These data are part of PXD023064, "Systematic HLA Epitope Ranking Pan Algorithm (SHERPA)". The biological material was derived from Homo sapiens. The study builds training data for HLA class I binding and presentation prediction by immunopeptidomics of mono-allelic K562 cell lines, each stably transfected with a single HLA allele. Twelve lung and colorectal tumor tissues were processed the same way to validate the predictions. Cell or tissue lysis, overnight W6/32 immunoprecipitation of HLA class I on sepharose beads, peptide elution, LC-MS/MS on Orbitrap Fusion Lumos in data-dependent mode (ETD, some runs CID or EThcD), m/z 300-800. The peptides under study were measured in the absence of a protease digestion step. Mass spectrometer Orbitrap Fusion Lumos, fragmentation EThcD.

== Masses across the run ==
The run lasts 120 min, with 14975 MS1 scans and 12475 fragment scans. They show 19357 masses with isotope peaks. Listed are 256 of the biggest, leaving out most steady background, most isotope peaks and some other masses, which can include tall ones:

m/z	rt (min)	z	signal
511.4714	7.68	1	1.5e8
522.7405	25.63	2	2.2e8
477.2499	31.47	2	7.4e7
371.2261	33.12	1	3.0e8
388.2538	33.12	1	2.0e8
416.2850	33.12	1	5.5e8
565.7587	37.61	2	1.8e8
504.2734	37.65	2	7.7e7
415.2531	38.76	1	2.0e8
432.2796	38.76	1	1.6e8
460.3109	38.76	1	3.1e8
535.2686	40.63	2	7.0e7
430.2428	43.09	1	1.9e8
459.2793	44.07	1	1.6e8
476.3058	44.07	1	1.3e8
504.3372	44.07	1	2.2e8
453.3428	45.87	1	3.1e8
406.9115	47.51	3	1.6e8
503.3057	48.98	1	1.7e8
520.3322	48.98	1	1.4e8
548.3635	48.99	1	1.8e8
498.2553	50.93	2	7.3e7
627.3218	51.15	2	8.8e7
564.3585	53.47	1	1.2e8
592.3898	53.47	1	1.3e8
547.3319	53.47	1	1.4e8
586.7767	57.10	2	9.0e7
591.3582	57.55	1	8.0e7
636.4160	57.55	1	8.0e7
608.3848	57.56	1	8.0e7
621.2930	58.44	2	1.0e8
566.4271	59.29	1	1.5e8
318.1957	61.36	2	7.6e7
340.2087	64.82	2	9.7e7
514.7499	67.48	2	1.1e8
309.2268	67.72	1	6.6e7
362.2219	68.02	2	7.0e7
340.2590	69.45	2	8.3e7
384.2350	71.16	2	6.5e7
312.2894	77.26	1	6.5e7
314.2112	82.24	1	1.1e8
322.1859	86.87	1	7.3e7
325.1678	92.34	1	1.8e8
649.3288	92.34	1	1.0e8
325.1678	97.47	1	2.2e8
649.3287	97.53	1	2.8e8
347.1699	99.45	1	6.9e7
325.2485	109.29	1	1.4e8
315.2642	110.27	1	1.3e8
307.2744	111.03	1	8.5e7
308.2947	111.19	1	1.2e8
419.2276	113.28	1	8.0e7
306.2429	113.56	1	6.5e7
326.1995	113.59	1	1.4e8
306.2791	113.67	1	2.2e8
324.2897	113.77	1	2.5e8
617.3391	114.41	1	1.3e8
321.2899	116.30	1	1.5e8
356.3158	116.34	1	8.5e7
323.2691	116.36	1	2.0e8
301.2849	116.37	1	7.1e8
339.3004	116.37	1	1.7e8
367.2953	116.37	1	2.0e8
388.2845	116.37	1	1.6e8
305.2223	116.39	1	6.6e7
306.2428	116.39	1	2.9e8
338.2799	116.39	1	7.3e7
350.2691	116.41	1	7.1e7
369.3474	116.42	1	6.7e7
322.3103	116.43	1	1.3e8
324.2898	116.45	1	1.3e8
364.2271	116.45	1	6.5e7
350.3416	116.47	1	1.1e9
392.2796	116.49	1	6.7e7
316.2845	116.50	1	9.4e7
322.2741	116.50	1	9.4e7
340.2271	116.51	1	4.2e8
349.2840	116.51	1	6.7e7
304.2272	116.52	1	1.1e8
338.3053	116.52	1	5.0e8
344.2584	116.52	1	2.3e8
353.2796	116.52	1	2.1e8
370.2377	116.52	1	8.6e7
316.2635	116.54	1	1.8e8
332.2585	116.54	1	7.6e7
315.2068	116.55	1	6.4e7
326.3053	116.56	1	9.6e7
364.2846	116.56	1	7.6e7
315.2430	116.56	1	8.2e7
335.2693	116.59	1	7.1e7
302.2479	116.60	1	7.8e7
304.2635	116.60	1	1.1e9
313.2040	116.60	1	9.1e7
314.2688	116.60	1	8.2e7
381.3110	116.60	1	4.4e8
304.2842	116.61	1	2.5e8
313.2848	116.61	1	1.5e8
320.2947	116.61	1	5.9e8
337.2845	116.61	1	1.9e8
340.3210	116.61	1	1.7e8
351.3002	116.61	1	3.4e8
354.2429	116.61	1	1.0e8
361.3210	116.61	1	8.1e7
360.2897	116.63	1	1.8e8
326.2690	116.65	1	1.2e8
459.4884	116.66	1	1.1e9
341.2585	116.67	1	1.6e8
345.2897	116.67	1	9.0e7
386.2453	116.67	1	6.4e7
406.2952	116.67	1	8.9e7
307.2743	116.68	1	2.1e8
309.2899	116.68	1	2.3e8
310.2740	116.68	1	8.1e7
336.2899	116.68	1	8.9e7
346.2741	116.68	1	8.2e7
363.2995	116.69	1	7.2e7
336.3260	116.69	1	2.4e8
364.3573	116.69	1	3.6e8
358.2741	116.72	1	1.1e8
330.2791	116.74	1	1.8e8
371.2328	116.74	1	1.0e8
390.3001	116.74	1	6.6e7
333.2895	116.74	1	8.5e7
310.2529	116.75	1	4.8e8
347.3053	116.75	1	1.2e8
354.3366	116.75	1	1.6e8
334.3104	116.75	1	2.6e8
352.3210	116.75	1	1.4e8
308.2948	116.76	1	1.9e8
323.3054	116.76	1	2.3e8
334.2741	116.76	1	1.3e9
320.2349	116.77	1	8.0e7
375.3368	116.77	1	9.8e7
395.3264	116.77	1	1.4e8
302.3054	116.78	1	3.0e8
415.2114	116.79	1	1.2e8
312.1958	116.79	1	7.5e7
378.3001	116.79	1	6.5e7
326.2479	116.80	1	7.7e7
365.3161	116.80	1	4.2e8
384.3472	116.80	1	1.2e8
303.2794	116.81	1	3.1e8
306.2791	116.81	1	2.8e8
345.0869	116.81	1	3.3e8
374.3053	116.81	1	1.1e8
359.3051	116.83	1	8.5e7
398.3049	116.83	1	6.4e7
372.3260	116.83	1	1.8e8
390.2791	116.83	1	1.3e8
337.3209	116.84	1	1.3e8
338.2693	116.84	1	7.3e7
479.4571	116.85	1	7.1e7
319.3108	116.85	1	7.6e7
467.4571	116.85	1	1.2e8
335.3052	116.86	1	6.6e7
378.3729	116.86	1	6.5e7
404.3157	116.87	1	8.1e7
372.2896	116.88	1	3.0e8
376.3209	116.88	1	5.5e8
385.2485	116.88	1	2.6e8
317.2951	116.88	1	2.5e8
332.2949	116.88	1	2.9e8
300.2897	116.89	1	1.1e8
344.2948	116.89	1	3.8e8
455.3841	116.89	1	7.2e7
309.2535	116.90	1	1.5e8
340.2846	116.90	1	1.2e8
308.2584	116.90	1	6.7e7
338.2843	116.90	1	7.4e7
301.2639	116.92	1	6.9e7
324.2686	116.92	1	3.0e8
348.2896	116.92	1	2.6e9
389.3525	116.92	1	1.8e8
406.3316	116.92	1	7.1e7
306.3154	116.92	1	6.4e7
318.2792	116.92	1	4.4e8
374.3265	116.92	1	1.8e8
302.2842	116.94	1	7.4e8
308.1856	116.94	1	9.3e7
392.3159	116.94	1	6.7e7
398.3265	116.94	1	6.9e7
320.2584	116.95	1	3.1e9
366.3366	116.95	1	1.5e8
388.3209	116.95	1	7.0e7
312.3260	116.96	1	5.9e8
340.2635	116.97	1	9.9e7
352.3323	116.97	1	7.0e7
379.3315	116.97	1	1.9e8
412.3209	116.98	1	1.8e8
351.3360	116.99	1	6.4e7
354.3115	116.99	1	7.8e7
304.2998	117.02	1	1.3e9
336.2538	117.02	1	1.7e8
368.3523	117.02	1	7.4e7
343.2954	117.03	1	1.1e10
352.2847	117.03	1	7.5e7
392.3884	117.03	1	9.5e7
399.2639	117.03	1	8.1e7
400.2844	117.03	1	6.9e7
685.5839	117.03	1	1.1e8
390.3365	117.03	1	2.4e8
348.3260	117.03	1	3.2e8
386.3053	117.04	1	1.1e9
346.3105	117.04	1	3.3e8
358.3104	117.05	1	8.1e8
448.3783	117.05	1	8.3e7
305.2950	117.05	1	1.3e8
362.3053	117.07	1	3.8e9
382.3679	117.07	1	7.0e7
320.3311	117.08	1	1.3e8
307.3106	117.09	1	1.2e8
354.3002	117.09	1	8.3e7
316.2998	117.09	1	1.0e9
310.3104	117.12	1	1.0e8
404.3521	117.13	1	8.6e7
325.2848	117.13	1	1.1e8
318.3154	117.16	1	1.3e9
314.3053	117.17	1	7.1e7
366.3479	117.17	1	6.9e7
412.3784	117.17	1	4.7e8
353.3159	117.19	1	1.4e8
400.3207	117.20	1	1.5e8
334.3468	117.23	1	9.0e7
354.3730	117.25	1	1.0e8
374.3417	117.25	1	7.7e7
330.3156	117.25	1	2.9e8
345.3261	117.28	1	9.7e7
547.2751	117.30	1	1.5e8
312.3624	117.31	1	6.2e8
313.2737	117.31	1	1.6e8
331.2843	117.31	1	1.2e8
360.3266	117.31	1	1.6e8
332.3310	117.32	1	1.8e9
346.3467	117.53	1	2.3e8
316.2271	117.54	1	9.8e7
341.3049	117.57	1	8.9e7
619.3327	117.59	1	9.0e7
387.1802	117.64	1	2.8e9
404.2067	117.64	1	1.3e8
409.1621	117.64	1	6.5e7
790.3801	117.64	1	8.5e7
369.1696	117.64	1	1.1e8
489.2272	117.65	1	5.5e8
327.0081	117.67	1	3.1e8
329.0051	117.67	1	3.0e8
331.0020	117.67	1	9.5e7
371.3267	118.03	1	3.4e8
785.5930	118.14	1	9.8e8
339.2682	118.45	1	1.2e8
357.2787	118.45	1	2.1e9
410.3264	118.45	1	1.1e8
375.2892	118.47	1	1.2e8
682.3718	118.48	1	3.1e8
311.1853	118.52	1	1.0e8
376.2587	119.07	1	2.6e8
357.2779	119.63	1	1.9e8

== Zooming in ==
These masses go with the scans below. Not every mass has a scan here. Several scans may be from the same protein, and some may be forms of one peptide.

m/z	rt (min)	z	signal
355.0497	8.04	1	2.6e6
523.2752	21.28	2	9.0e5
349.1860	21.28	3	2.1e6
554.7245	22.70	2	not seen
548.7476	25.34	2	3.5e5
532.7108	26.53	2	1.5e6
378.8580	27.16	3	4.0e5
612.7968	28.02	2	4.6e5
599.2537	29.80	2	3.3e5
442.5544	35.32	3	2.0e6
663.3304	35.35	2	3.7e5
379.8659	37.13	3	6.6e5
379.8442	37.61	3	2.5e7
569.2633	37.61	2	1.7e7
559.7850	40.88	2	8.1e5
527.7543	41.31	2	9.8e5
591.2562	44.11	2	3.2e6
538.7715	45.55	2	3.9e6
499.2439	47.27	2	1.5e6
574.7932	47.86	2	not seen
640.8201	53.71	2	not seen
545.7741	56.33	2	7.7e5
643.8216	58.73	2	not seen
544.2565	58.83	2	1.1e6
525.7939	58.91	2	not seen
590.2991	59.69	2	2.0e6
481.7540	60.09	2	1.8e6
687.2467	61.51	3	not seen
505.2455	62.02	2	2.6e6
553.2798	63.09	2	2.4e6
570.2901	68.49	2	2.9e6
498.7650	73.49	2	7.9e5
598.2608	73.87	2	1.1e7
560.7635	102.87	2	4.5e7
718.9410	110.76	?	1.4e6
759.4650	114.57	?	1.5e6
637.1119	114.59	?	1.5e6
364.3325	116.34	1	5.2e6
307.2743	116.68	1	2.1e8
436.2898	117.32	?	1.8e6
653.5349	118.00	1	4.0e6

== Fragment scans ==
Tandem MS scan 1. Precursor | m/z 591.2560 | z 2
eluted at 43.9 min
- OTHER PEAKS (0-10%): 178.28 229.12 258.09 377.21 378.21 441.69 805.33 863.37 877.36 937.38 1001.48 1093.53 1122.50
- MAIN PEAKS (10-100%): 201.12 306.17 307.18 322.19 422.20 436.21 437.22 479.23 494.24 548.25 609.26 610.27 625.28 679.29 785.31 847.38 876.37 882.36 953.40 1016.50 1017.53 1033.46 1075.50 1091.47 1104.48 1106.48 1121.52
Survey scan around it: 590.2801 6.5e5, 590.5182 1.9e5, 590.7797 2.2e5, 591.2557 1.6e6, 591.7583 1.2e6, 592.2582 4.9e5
Leading candidate: EVAPC[+57.0215]MGDRF
Confidence: very high, 99%
Also possible: none in contention
Protein: Sperm-associated antigen 5 (SPAG5, Q96R06)
Ions assigned:
1033.46 → c9+
610.27 → z5+H+
306.17 → z2+
307.18 → z2+H+
422.20 → z3+H+
882.36 → y7+
479.23 → z4+H+
953.40 → y8+
625.28 → y5+
609.26 → z5+
201.12 → a2+
785.31 → y6+
322.19 → y2+
437.22 → y3+
494.24 → y4+
229.12 → b2+
937.38 → z8+
441.69 → y7++
877.36 → c8+
258.09 → PC[+57.0215] internal

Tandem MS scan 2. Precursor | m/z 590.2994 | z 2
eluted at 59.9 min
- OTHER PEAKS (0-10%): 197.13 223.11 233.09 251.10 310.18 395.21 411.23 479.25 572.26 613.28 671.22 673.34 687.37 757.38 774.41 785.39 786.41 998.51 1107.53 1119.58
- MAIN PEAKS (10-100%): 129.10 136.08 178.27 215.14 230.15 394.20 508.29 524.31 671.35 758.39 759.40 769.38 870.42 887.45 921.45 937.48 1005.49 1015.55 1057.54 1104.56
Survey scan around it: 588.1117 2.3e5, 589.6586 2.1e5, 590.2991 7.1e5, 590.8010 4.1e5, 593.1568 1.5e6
Leading candidate: EIYSYITKY
Confidence: very high, 99%
Also possible: none in contention
Protein: Plexin-A1 (PLXNA1, Q9UIW2)
Ions assigned:
671.35 → z5+
1015.55 → c8+
887.45 → c7+
759.40 → z6+H+
136.08 → imm Y
758.39 → z6+
215.14 → a2+
921.45 → z7+
508.29 → z4+
394.20 → y3-NH3+
769.38 → b6+
870.42 → b7+
230.15 → TK internal
937.48 → y7+
524.31 → y4+
310.18 → y2+
786.41 → c6+
785.39 → c6-H+
411.23 → y3+
774.41 → y6+
251.10 → YS internal
395.21 → z3+
687.37 → y5+
757.38 → y6-NH3+
998.51 → b8+
223.11 → YS-CO internal
233.09 → YS-H2O internal

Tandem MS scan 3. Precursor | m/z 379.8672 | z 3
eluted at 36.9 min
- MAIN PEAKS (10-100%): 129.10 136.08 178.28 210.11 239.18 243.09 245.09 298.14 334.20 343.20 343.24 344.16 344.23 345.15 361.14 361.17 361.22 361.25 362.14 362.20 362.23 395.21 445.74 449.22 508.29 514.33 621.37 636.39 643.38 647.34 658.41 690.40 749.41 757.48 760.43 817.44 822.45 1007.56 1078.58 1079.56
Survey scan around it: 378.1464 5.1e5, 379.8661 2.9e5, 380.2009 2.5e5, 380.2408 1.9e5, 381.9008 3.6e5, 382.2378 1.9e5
Leading candidate: DSIGEKLGRY
Confidence: very high, 99%
Also possible: none in contention
Protein: Protein MON2 homolog (MON2, Q7Z3U7)
Ions assigned:
647.34 → c6+
817.44 → c8+
749.41 → z6+
760.43 → c7+
508.29 → y4+
298.14 → b3-H2O+
636.39 → y5+
1007.56 → z9+H+
621.37 → z5+H+
822.45 → y7+
136.08 → imm Y
395.21 → y3+

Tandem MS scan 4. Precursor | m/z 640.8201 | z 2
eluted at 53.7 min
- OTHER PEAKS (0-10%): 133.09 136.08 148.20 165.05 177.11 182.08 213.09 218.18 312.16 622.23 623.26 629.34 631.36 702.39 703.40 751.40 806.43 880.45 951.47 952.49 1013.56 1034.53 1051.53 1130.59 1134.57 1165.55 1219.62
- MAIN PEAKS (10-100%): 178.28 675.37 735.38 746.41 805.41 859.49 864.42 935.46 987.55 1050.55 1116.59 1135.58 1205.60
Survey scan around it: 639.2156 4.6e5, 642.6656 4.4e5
Leading candidate: ETVAEKALQEY
Confidence: very high, 99%
Also possible: none in contention
Protein: Clusterin (CLU, P10909)
Ions assigned:
1116.59 → c10+
735.38 → z6+
675.37 → c6+
864.42 → z7+
859.49 → c8+
987.55 → c9+
746.41 → c7+
935.46 → z8+
1050.55 → y9+
1135.58 → z10+
1134.57 → y10-NH3+
951.47 → y8+
182.08 → y1+
213.09 → b2-H2O+
1034.53 → z9+
952.49 → b9-H2O+
136.08 → imm Y
751.40 → y6+
880.45 → y7+
312.16 → b3-H2O+

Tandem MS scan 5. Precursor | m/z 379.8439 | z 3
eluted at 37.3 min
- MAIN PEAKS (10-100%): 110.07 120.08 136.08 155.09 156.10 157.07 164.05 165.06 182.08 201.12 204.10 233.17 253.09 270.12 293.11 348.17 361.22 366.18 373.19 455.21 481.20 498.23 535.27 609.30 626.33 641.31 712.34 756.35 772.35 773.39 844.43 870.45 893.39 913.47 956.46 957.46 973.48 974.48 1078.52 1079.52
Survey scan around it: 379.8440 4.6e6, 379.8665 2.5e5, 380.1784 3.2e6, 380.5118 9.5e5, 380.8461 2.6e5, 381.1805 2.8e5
Leading candidate: DIHDKFAEY
Confidence: very high, 99%
Also possible: none in contention
Protein: RNA-binding protein 8A (RBM8A, Q9Y5S9)
Ions assigned:
773.39 → c6+
893.39 → z7+
844.43 → c7+
626.33 → c5+
201.12 → a2+
136.08 → imm Y
182.08 → y1+
455.21 → y7++
110.07 → imm H
366.18 → b3+
293.11 → y2-H2O+
641.31 → z5+
498.23 → c4+
772.35 → y6+
120.08 → imm F
481.20 → b4+
253.09 → HD internal
973.48 → c8+
609.30 → b5+
348.17 → b3-H2O+
956.46 → b8+

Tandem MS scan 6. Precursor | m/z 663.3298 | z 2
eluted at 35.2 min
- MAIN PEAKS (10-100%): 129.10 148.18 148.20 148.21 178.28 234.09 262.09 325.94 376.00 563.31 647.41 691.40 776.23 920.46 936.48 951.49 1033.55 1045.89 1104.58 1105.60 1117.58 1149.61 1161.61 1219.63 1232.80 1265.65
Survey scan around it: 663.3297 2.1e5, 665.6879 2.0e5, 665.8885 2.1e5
Leading candidate: C[+57.0215]TIDEKRLAGY
Confidence: very high, 99%
Also possible: none in contention
Protein: Integrator complex subunit 8 (INTS8, Q75QN2)
Ions assigned:
1161.61 → c10+
1033.55 → c8+
691.40 → z6+
936.48 → z8+H+
1104.58 → c9+
920.46 → c7+
951.49 → y8+
563.31 → z5+
262.09 → b2+
1149.61 → z10+
234.09 → a2+

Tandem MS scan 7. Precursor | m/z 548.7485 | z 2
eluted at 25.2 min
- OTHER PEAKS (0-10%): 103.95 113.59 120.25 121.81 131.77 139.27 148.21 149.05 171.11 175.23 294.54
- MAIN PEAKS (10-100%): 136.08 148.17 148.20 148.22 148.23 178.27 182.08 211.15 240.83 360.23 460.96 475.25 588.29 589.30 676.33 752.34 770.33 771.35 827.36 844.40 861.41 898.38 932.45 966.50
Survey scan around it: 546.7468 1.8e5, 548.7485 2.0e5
Leading candidate: QTIDNSQGAY
Confidence: very high, 99%
Also possible: none in contention
Protein: 14-3-3 protein theta (YWHAQ, P27348)
Ions assigned:
475.25 → c4+
861.41 → c8+
589.30 → c5+
932.45 → c9+
588.29 → c5-H+
360.23 → c3+
182.08 → y1+
770.33 → b7-NH3+
676.33 → c6+
136.08 → imm Y

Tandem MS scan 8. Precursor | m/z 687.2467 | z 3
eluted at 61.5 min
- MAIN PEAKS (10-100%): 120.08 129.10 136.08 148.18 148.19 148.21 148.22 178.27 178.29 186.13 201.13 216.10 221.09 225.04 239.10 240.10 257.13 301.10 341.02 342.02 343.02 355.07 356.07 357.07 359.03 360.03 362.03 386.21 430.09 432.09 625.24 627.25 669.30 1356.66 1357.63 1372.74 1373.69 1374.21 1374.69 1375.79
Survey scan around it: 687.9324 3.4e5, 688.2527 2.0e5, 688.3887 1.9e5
Leading candidate: no peptide assigned

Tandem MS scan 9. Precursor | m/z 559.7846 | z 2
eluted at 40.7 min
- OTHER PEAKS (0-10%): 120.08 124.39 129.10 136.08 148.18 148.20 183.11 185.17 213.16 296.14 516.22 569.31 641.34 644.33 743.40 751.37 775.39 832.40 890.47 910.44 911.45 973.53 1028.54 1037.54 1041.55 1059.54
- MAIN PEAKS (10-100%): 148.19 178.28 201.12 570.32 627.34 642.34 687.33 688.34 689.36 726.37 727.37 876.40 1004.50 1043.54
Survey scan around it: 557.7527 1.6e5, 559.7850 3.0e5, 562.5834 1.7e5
Leading candidate: EVFTGHMGKL
Confidence: very high, 99%
Also possible: none in contention
Protein: ATP synthase F(1) complex subunit beta, mitochondrial (ATP5F1B, P06576)
Ions assigned:
1004.50 → c9+
688.34 → c6+
876.40 → c8+
201.12 → a2+
727.37 → z7+
687.33 → c6-H+
642.34 → y6+
569.31 → z5+
120.08 → imm F
743.40 → y7+
890.47 → y8+
296.14 → TGH internal

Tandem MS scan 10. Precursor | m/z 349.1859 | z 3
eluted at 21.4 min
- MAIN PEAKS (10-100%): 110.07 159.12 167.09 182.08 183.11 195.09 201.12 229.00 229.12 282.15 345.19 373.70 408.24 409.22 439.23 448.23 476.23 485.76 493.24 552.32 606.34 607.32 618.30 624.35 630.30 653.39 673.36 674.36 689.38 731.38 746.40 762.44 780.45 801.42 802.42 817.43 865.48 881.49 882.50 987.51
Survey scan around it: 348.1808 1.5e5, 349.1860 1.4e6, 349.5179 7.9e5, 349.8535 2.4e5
Leading candidate: EVAGHLRTY
Confidence: very high, 99%
Also possible: none in contention
Protein: Nuclear pore membrane glycoprotein 210 (NUP210, Q8TEM1)
Ions assigned:
552.32 → y4+
201.12 → a2+
624.35 → c6+
817.43 → y7+
746.40 → y6+
409.22 → y7++
345.19 → y5++
110.07 → imm H
780.45 → c7+
373.70 → y6++
689.38 → y5+
439.23 → y3+
802.42 → z7+H+
801.42 → z7+
195.09 → GH internal
229.12 → b2+
674.36 → z5+H+
282.15 → b3-H2O+
607.32 → b6+
881.49 → c8+
476.23 → b5-H2O+
673.36 → z5+
167.09 → GH-CO internal
182.08 → y1+

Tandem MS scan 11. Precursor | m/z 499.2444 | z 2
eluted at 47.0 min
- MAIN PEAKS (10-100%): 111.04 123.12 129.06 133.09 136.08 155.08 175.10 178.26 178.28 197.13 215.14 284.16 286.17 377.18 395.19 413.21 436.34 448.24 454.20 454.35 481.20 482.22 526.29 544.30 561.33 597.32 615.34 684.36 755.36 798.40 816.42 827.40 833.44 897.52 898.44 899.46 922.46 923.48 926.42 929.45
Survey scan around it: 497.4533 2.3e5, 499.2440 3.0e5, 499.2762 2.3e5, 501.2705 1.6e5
Leading candidate: EISTIASNY
Confidence: very high, 99%
Also possible: none in contention
Protein: Replication factor C subunit 3 (RFC3, P40938)
Ions assigned:
448.24 → c4+
215.14 → a2+
526.29 → b5-H2O+
833.44 → c8+
413.21 → b4-H2O+
544.30 → b5+
561.33 → c5+
136.08 → imm Y
755.36 → y7+
615.34 → b6+
597.32 → b6-H2O+
816.42 → b8+
684.36 → b7-H2O+
798.40 → b8-H2O+
454.20 → y4+

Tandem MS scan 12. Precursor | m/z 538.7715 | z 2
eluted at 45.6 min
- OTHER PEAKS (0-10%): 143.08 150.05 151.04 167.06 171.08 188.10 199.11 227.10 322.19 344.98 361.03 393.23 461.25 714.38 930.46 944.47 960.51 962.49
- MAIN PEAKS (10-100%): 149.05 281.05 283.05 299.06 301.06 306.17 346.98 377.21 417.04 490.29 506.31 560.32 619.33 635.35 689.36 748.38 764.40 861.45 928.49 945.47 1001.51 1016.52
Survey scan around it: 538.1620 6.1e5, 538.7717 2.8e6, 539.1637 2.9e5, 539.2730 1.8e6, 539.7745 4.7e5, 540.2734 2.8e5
Leading candidate: NTPEEIARF
Confidence: very high, 99%
Also possible: none in contention
Protein: Cytohesin-2 (CYTH2, Q99418)
Ions assigned:
928.49 → c8+
619.33 → z5+
945.47 → y8-NH3+
377.21 → z3+
490.29 → z4+
861.45 → y7+
306.17 → z2+
506.31 → y4+
635.35 → y5+
764.40 → y6+
748.38 → z6+
393.23 → y3+
188.10 → a2+
227.10 → PE internal
199.11 → TP internal
322.19 → y2+
962.49 → y8+

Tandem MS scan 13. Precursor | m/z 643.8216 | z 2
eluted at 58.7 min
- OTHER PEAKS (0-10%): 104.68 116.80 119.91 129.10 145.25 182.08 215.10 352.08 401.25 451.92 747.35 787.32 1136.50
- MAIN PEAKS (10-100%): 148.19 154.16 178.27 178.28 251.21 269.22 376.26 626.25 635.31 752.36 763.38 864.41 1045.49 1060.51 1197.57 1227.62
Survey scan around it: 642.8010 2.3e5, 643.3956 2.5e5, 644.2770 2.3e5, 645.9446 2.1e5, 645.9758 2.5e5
Leading candidate: no confident match

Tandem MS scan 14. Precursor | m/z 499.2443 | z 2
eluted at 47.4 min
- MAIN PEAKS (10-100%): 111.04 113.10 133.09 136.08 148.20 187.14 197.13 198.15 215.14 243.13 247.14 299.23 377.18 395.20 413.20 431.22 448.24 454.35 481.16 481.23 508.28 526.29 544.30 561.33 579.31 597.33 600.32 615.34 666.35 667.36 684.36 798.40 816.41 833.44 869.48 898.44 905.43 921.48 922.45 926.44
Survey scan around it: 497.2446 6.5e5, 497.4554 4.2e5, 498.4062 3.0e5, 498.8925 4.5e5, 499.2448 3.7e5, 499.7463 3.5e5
Same precursor as scan 11 and at about the same time. The peaks in common include scan 11's b5+, b6+, b8+, c4+, c5+ and c8+.
Leading candidate: EISTIASNY
Confidence: very high, 99%
Also possible: none in contention
Protein: Replication factor C subunit 3 (RFC3, P40938)
Ions assigned:
833.44 → c8+
526.29 → b5-H2O+
448.24 → c4+
544.30 → b5+
597.33 → b6-H2O+
615.34 → b6+
561.33 → c5+
215.14 → a2+
413.20 → b4-H2O+
136.08 → imm Y
816.41 → b8+
431.22 → b4+
684.36 → b7-H2O+
798.40 → b8-H2O+
243.13 → b2+

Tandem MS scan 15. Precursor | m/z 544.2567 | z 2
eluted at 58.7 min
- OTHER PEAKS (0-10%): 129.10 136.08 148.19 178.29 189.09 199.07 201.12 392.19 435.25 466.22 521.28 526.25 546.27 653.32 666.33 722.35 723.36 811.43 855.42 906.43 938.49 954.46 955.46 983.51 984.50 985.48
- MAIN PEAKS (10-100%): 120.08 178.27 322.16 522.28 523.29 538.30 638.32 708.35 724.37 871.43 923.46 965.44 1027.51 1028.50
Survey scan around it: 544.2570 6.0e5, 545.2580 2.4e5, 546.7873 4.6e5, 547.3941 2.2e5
Leading candidate: DTFADSLRY
Confidence: very high, 99%
Also possible: none in contention
Protein: N-acetylglucosamine-1-phosphotransferase subunits alpha/beta (GNPTAB, Q3T906)
Ions assigned:
923.46 → c8+
523.29 → z4+H+
871.43 → y7+
322.16 → z2+
638.32 → z5+H+
538.30 → y4+
120.08 → imm F
724.37 → y6+
522.28 → z4+
708.35 → z6+
653.32 → y5+
955.46 → y8-NH3+
189.09 → a2+
906.43 → b8+
201.12 → SL internal
855.42 → z7+
521.28 → y4-NH3+
435.25 → z3+
136.08 → imm Y
954.46 → y8-H2O+
199.07 → b2-H2O+

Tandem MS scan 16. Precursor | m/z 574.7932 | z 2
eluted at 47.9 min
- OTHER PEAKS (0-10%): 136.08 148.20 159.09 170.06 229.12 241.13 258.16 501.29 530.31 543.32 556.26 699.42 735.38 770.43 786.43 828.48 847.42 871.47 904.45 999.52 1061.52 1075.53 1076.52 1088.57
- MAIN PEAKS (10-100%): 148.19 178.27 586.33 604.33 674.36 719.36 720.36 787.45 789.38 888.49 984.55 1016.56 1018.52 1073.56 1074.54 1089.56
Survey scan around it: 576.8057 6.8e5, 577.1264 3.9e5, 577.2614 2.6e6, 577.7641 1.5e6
Leading candidate: WVQDKITQM
Confidence: very high, 99%
Also possible: none in contention
Protein: Cell division control protein 45 homolog (CDC45, O75419)
Ions assigned:
1016.56 → c8+
604.33 → z5+
888.49 → c7+
674.36 → c5+
787.45 → c6+
720.36 → z6+H+
719.36 → z6+
258.16 → a2+
159.09 → imm W
847.42 → z7+
999.52 → b8+
770.43 → b6+
871.47 → b7+
735.38 → y6+

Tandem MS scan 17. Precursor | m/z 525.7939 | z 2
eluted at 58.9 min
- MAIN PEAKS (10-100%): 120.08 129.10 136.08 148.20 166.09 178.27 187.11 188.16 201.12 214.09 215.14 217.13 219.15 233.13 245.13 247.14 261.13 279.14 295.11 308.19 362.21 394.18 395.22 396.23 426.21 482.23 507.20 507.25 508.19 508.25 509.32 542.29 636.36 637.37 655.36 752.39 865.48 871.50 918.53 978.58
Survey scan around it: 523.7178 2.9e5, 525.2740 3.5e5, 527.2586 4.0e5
Leading candidate: YKSLQDIIA
Confidence: very high, 98%
Also possible: none in contention
Protein: ATP synthase F(1) complex subunit beta, mitochondrial (ATP5F1B, P06576)
Ions assigned:
978.58 → c8+
752.39 → c6+
637.37 → c5+
396.23 → c3+
509.32 → c4+
865.48 → c7+
308.19 → c2-H+
136.08 → imm Y
871.50 → z8+
542.29 → y5-NH3+
655.36 → y6-NH3+

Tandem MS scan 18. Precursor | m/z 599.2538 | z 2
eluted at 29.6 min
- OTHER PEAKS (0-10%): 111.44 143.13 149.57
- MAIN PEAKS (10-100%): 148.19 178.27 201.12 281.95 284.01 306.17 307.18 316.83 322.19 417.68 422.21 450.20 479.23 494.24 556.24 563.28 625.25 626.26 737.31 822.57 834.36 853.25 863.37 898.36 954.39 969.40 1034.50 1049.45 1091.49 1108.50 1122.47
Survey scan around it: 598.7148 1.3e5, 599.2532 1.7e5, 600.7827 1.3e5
Relative to scan 1, the neutral mass is about 16.00 Da heavier. Shared peaks include that scan's y2+, y4+ and z2+. Moved by the same mass: scan 1's c9+ to 1049.45, y7+ to 898.36, y8+ to 969.40, z5+ to 625.25.
Leading candidate: EVAPC[+57.0215]M[+15.9949]GDRF
Confidence: very high, 99%
Also possible: none in contention
Protein: Sperm-associated antigen 5 (SPAG5, Q96R06)
Ions assigned:
1049.45 → c9+
307.18 → z2+H+
306.17 → z2+
479.23 → z4+H+
422.21 → z3+H+
626.26 → z5+H+
834.36 → y7-CH4SO+
201.12 → a2+
898.36 → y7+
969.40 → y8+
625.25 → z5+
954.39 → z8+H+
494.24 → y4+
322.19 → y2+

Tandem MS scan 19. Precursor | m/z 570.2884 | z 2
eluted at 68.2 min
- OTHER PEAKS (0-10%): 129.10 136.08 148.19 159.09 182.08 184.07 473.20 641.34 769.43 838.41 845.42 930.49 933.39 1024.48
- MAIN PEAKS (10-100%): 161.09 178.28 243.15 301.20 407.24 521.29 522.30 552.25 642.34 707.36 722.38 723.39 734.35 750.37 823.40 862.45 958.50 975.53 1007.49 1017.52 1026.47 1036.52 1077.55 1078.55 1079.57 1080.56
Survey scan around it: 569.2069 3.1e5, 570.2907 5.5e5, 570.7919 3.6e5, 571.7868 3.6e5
Leading candidate: STIDWNKLY
Confidence: very high, 99%
Also possible: none in contention
Protein: Ribosomal protein S6 kinase alpha-3 (RPS6KA3, P51812) (or a close relative)
Ions assigned:
975.53 → c8+
734.35 → c6+
707.36 → z5+
862.45 → c7+
522.30 → z4+H+
407.24 → z3+
823.40 → z6+H+
521.29 → z4+
723.39 → y5+
958.50 → b8+
1036.52 → z8+
243.15 → NK internal
161.09 → a2+
136.08 → imm Y
838.41 → y6+
182.08 → y1+
845.42 → b7+
159.09 → imm W

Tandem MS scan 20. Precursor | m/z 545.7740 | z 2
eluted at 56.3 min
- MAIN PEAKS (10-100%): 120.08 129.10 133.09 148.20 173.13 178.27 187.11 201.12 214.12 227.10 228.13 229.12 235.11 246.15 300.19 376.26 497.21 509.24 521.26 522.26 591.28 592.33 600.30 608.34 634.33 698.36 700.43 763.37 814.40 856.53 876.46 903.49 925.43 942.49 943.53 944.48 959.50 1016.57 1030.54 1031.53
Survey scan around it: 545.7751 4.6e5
Leading candidate: DVPELQDKF
Confidence: very high, 99%
Also possible: none in contention
Protein: Ras GTPase-activating-like protein IQGAP1 (IQGAP1, P46940)
Ions assigned:
942.49 → c8+
814.40 → c7+
634.33 → z5+
187.11 → a2+
120.08 → imm F
698.36 → c6-H+
959.50 → z8+
522.26 → z4+H+
876.46 → y7+
763.37 → z6+

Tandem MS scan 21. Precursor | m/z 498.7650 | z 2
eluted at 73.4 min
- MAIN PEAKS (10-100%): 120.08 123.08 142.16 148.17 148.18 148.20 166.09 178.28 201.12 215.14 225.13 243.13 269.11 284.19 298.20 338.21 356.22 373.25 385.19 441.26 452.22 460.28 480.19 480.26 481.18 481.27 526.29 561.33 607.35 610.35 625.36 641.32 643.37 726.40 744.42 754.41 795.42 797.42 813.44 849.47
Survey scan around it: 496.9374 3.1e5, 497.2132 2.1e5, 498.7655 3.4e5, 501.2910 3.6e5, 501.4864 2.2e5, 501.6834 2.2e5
Leading candidate: EIISTVTSF
Confidence: very high, 99%
Also possible: none in contention
Protein: Midasin (MDN1, Q9NU22)
Ions assigned:
460.28 → c4+
625.36 → b6-H2O+
726.40 → b7-H2O+
166.09 → y1+
744.42 → b7+
643.37 → b6+
561.33 → c5+
215.14 → a2+
120.08 → imm F
201.12 → IS internal
373.25 → c3+
356.22 → b3+
526.29 → b5-H2O+
754.41 → y7+
641.32 → y6+
813.44 → b8-H2O+
243.13 → b2+
849.47 → y8-H2O+
338.21 → b3-H2O+
225.13 → b2-H2O+

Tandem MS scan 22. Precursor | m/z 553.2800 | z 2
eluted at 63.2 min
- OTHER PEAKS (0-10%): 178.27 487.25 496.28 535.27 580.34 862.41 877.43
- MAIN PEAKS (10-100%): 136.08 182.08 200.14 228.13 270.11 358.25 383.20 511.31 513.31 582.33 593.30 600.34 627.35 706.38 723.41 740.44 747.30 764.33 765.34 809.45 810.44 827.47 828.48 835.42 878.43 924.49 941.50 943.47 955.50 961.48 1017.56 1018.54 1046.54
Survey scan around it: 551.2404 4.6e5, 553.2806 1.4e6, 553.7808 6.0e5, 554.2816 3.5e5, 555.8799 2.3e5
Leading candidate: QVIGPDLSNY
Confidence: very high, 99%
Also possible: none in contention
Protein: DCN1-like protein 3 (DCUN1D3, Q8IWE4)
Ions assigned:
511.31 → c5-H+
941.50 → c9+
765.34 → y7+
878.43 → y8+
827.47 → c8+
627.35 → c6+
182.08 → y1+
383.20 → IGPD internal
200.14 → a2+
723.41 → b7+
961.48 → z9+
136.08 → imm Y
270.11 → GPD internal
358.25 → c3+
740.44 → c7+
228.13 → b2+
810.44 → b8+
706.38 → b7-NH3+
593.30 → b6-NH3+
924.49 → b9+
862.41 → z8+

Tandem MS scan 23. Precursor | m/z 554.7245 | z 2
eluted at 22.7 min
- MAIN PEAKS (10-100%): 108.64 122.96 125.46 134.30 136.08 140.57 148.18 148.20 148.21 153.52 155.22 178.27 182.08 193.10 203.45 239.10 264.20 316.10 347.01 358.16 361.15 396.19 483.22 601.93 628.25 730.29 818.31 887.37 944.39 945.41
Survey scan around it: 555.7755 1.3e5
Leading candidate: YSQSTDTSGY
Confidence: high, 90%
Also possible: none in contention
Protein: RNA-binding protein FUS (FUS, P35637)
Ions assigned:
483.22 → c4+
944.39 → c9+
182.08 → y1+
136.08 → imm Y
887.37 → c8+
396.19 → c3+
239.10 → y2+
628.25 → z6+H+
361.15 → b3-H2O+
730.29 → y7+

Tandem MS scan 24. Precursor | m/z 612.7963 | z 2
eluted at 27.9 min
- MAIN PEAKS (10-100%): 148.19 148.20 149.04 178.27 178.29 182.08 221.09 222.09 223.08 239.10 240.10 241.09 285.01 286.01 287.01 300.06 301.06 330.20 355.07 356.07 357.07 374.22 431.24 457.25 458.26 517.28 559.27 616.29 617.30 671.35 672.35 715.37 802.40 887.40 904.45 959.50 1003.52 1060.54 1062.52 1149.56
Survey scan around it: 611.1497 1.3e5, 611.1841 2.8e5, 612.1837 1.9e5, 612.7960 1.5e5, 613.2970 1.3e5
Leading candidate: EARGEGVSTVGY
Confidence: very high, 99%
Also possible: none in contention
Protein: Thyroid transcription factor 1-associated protein 26 (CCDC59, Q9P031)
Ions assigned:
1060.54 → c11+
431.24 → c4+
802.40 → c8-H+
617.30 → c6+
715.37 → c7-H+
904.45 → c9+
559.27 → c5-H+
1003.52 → c10+
182.08 → y1+
374.22 → c3+
223.08 → z2+
616.29 → c6-H+

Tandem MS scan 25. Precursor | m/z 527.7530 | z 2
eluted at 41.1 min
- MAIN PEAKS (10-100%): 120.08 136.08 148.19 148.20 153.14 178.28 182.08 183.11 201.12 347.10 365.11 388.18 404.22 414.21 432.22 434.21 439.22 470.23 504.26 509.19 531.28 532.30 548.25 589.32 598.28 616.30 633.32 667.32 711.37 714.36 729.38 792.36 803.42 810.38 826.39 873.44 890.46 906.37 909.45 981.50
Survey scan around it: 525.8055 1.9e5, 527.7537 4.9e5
Leading candidate: EVTGTQIGSY
Confidence: high, 90%
Also possible: none in contention
Protein: Integrin alpha-D (ITGAD, Q13349) (or a close relative)
Ions assigned:
890.46 → c9+
729.38 → b7+
633.32 → c6+
182.08 → y1+
404.22 → c4+
504.26 → c5-H+
136.08 → imm Y
826.39 → y8+
711.37 → b7-H2O+
201.12 → a2+
803.42 → c8+
873.44 → b9+
598.28 → b6-H2O+
616.30 → b6+
909.45 → z9+
810.38 → z8+
470.23 → b5-H2O+
388.18 → TGTQ internal
439.22 → y4+

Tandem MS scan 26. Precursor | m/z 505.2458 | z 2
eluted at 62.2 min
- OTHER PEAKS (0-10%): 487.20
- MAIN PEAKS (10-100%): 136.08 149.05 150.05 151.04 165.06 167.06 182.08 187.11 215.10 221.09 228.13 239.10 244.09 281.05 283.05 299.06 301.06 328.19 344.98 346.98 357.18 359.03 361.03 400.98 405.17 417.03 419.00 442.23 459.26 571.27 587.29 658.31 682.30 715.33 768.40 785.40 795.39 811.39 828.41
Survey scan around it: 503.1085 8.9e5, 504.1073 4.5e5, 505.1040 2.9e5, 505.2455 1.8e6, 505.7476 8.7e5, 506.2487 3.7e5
Leading candidate: DVINESGLY
Confidence: very high, 99%
Also possible: none in contention
Protein: WD repeat-containing protein 3 (WDR3, Q9UNX4)
Ions assigned:
459.26 → c4+
828.41 → b8+
571.27 → b5+
682.30 → y6+
215.10 → b2+
187.11 → a2+
795.39 → y7+
811.39 → b8-NH3+
182.08 → y1+
328.19 → b3+
442.23 → b4+
715.33 → b7+
136.08 → imm Y
357.18 → INE internal
587.29 → c5-H+
658.31 → b6+

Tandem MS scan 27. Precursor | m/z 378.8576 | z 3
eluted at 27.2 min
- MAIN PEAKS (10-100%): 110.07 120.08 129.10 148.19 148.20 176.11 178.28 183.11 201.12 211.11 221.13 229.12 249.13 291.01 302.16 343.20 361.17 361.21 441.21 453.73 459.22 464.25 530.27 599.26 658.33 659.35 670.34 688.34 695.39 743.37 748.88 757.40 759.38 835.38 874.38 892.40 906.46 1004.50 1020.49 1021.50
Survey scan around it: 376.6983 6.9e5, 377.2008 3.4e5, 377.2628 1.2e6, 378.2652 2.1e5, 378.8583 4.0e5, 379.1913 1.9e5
Relative to scan 9, this peptide measures about 16.00 Da heavier. The peaks in common include that scan's c6+. Shifted by that mass: that scan's c8+ to 892.40, c9+ to 1020.49, y6+ to 658.33, y7+ to 759.38, y8+ to 906.46.
Leading candidate: EVFTGHM[+15.9949]GKL
Confidence: very high, 99%
Also possible: none in contention
Protein: ATP synthase F(1) complex subunit beta, mitochondrial (ATP5F1B, P06576)
Ions assigned:
120.08 → imm F
688.34 → c6+
892.40 → c8+
201.12 → a2+
229.12 → b2+
759.38 → y7+
743.37 → z7+
658.33 → y6+
453.73 → y8++
906.46 → y8+
835.38 → c7+
249.13 → FT internal
1021.50 → c9+ iso1
464.25 → y4+
1020.49 → c9+
221.13 → FT-CO internal
211.11 → b2-H2O+
110.07 → imm H
459.22 → b4-H2O+
695.39 → y7-CH4SO+

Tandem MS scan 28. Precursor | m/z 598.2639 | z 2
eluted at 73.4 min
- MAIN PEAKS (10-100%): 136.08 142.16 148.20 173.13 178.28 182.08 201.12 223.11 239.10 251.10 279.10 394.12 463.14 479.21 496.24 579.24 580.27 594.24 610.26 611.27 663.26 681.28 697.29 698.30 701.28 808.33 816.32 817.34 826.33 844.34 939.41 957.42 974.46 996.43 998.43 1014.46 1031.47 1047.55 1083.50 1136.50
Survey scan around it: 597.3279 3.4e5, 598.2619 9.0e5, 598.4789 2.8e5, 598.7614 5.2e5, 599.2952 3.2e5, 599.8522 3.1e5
Leading candidate: SIYDDSYLGY
Confidence: high, 90%
Also possible: none in contention
Protein: Integrin alpha-5 (ITGA5, P08648)
Ions assigned:
698.30 → c6+
611.27 → c5+
496.24 → c4+
136.08 → imm Y
173.13 → a2+
957.42 → b8+
1031.47 → c9+
182.08 → y1+
816.32 → z7+
826.33 → b7-H2O+
844.34 → b7+
939.41 → b8-H2O+
681.28 → b6+
239.10 → y2+
394.12 → YDD internal
594.24 → b5+
974.46 → c8+
996.43 → b9-H2O+
279.10 → YD internal
201.12 → b2+
663.26 → b6-H2O+
610.26 → c5-H+
223.11 → SY-CO internal
479.21 → b4+
697.29 → c6-H+
251.10 → SY internal

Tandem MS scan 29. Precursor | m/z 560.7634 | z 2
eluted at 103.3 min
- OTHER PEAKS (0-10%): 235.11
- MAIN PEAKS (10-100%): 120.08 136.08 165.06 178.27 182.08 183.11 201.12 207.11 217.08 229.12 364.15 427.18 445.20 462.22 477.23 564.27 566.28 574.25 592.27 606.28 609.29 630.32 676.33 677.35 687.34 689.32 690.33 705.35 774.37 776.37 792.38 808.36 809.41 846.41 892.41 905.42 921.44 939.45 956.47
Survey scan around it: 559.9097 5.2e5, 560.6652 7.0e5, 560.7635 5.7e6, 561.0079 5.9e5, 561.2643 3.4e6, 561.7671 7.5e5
Leading candidate: EVTDFLSFY
Confidence: very high, 99%
Also possible: none in contention
Protein: Glycylpeptide N-tetradecanoyltransferase 1 (NMT1, P30419)
Ions assigned:
609.29 → c5+
462.22 → c4+
705.35 → b6+
939.45 → b8+
592.27 → b5+
120.08 → imm F
956.47 → c8+
921.44 → b8-H2O+
792.38 → b7+
427.18 → b4-H2O+
182.08 → y1+
445.20 → b4+
574.25 → b5-H2O+
687.34 → b6-H2O+
364.15 → TDF internal
136.08 → imm Y
774.37 → b7-H2O+
564.27 → a5+
477.23 → TDFL internal
217.08 → TD internal
892.41 → y7+
201.12 → a2+
809.41 → c7+
229.12 → b2+
207.11 → SF-CO internal
677.35 → a6+
235.11 → SF internal

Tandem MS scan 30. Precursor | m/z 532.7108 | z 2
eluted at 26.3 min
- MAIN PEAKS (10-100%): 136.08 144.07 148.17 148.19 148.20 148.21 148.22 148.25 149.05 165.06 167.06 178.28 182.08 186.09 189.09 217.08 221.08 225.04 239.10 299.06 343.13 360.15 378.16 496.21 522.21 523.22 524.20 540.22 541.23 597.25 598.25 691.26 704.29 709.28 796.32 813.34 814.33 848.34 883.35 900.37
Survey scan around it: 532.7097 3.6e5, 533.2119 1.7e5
Leading candidate: DTSGYGQSSY
Confidence: very high, 99%
Also possible: none in contention
Protein: RNA-binding protein FUS (FUS, P35637)
Ions assigned:
541.23 → y5+
900.37 → c9+
598.25 → c6+
796.32 → b8+
709.28 → b7+
813.34 → c8+
524.20 → b5+
136.08 → imm Y
189.09 → a2+
182.08 → y1+
378.16 → c4+
704.29 → y6+
848.34 → y8+
883.35 → b9+
496.21 → a5+
217.08 → b2+
343.13 → b4-H2O+
691.26 → b7-H2O+
523.22 → y5-H2O+
186.09 → GQ internal

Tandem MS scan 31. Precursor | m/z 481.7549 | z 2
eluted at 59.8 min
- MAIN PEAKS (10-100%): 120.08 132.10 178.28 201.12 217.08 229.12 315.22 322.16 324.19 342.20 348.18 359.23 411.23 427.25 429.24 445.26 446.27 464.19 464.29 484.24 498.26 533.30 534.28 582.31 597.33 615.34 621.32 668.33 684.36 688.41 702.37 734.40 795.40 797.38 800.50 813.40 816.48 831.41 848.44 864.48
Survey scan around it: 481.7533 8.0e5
Leading candidate: EVISSVSEL
Confidence: very high, 99%
Also possible: none in contention
Protein: Midasin (MDN1, Q9NU22)
Ions assigned:
446.27 → c4+
597.33 → b6-H2O+
848.44 → c8+
229.12 → b2+
201.12 → a2+
359.23 → c3+
615.34 → b6+
813.40 → b8-H2O+
831.41 → b8+
621.32 → y6+
498.26 → b5-H2O+
533.30 → c5+
324.19 → b3-H2O+
342.20 → b3+
702.37 → b7+
445.26 → c4-H+
217.08 → SE internal
534.28 → y5+
348.18 → y3+
734.40 → y7+
132.10 → y1+
684.36 → b7-H2O+
429.24 → b4+
411.23 → b4-H2O+

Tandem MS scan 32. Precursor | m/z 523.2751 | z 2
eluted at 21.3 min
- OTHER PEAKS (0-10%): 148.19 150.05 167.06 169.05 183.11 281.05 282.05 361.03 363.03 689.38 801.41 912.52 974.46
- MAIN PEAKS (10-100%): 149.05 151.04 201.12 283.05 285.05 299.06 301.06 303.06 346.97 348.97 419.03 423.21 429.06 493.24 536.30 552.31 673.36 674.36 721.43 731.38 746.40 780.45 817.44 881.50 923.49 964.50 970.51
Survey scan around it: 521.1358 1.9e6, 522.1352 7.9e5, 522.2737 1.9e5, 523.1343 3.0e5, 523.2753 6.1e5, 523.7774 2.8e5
Same neutral mass as scan 10, at another charge and at about the same time. Shared peaks include that scan's c7+, c8+, y4+, y5+, y6+, y7+, z5+ and z7+.
Leading candidate: EVAGHLRTY
Confidence: very high, 99%
Also possible: none in contention
Protein: Nuclear pore membrane glycoprotein 210 (NUP210, Q8TEM1)
Ions assigned:
881.50 → c8+
780.45 → c7+
674.36 → z5+H+
673.36 → z5+
536.30 → z4+
201.12 → a2+
817.44 → y7+
746.40 → y6+
423.21 → z3+
731.38 → z6+H+
552.31 → y4+
801.41 → z7+
689.38 → y5+

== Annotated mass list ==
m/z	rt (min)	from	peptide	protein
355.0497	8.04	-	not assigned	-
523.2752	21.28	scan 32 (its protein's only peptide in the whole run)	EVAGHLRTY	NUP210 (rests on one peptide)
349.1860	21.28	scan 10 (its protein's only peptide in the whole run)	EVAGHLRTY	NUP210 (rests on one peptide)
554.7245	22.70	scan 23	YSQSTDTSGY	FUS
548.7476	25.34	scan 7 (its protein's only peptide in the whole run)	QTIDNSQGAY	YWHAQ (rests on one peptide)
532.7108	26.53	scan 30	DTSGYGQSSY	FUS
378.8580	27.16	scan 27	EVFTGHM[+15.9949]GKL	ATP5F1B
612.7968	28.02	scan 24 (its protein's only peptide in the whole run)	EARGEGVSTVGY	CCDC59 (rests on one peptide)
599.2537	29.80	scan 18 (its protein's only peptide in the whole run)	EVAPC[+57.0215]M[+15.9949]GDRF	SPAG5 (rests on one peptide)
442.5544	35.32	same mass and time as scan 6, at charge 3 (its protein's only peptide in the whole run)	C[+57.0215]TIDEKRLAGY	INTS8 (rests on one peptide)
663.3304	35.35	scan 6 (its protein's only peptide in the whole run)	C[+57.0215]TIDEKRLAGY	INTS8 (rests on one peptide)
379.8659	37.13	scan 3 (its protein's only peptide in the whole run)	DSIGEKLGRY	MON2 (rests on one peptide)
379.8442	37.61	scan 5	DIHDKFAEY	RBM8A
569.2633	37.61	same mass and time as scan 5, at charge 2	DIHDKFAEY	RBM8A
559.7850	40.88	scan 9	EVFTGHMGKL	ATP5F1B
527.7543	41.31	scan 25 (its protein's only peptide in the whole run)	EVTGTQIGSY	ITGAD (or a close relative) (rests on one peptide)
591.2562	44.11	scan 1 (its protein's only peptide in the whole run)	EVAPC[+57.0215]MGDRF	SPAG5 (rests on one peptide)
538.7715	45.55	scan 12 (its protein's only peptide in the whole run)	NTPEEIARF	CYTH2 (rests on one peptide)
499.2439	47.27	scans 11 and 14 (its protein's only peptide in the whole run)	EISTIASNY	RFC3 (rests on one peptide)
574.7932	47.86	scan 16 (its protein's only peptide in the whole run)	WVQDKITQM	CDC45 (rests on one peptide)
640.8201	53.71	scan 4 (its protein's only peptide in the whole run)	ETVAEKALQEY	CLU (rests on one peptide)
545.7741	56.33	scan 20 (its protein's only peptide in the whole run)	DVPELQDKF	IQGAP1 (rests on one peptide)
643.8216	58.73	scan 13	not assigned	-
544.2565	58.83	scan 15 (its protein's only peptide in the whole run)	DTFADSLRY	GNPTAB (rests on one peptide)
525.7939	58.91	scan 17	YKSLQDIIA	ATP5F1B
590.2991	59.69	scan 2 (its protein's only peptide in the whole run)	EIYSYITKY	PLXNA1 (rests on one peptide)
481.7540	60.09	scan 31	EVISSVSEL	MDN1
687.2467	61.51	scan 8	not assigned	-
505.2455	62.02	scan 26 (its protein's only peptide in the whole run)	DVINESGLY	WDR3 (rests on one peptide)
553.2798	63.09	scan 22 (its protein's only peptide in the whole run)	QVIGPDLSNY	DCUN1D3 (rests on one peptide)
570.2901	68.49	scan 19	STIDWNKLY	RPS6KA3 (or a close relative)
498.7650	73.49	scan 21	EIISTVTSF	MDN1
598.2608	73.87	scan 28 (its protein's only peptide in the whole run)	SIYDDSYLGY	ITGA5 (rests on one peptide)
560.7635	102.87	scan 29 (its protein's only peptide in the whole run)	EVTDFLSFY	NMT1 (rests on one peptide)
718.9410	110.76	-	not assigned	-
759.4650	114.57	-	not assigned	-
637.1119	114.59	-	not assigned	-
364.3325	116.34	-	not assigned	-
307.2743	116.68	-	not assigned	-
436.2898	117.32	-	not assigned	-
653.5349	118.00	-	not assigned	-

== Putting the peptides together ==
- Scans 9, 17 and 27: 2 peptides of ATP synthase F(1) complex subunit beta, mitochondrial (ATP5F1B, P06576). These scans cover residues 431-439 and 472-481 of its 529 residues.
- Scans 21 and 31: 2 peptides of Midasin (MDN1, Q9NU22). These scans cover residues 1625-1633 and 4090-4098 of its 5596 residues.
- Scans 23 and 30: 2 peptides of RNA-binding protein FUS (FUS, P35637). These scans cover residues 41-55 of its 526 residues.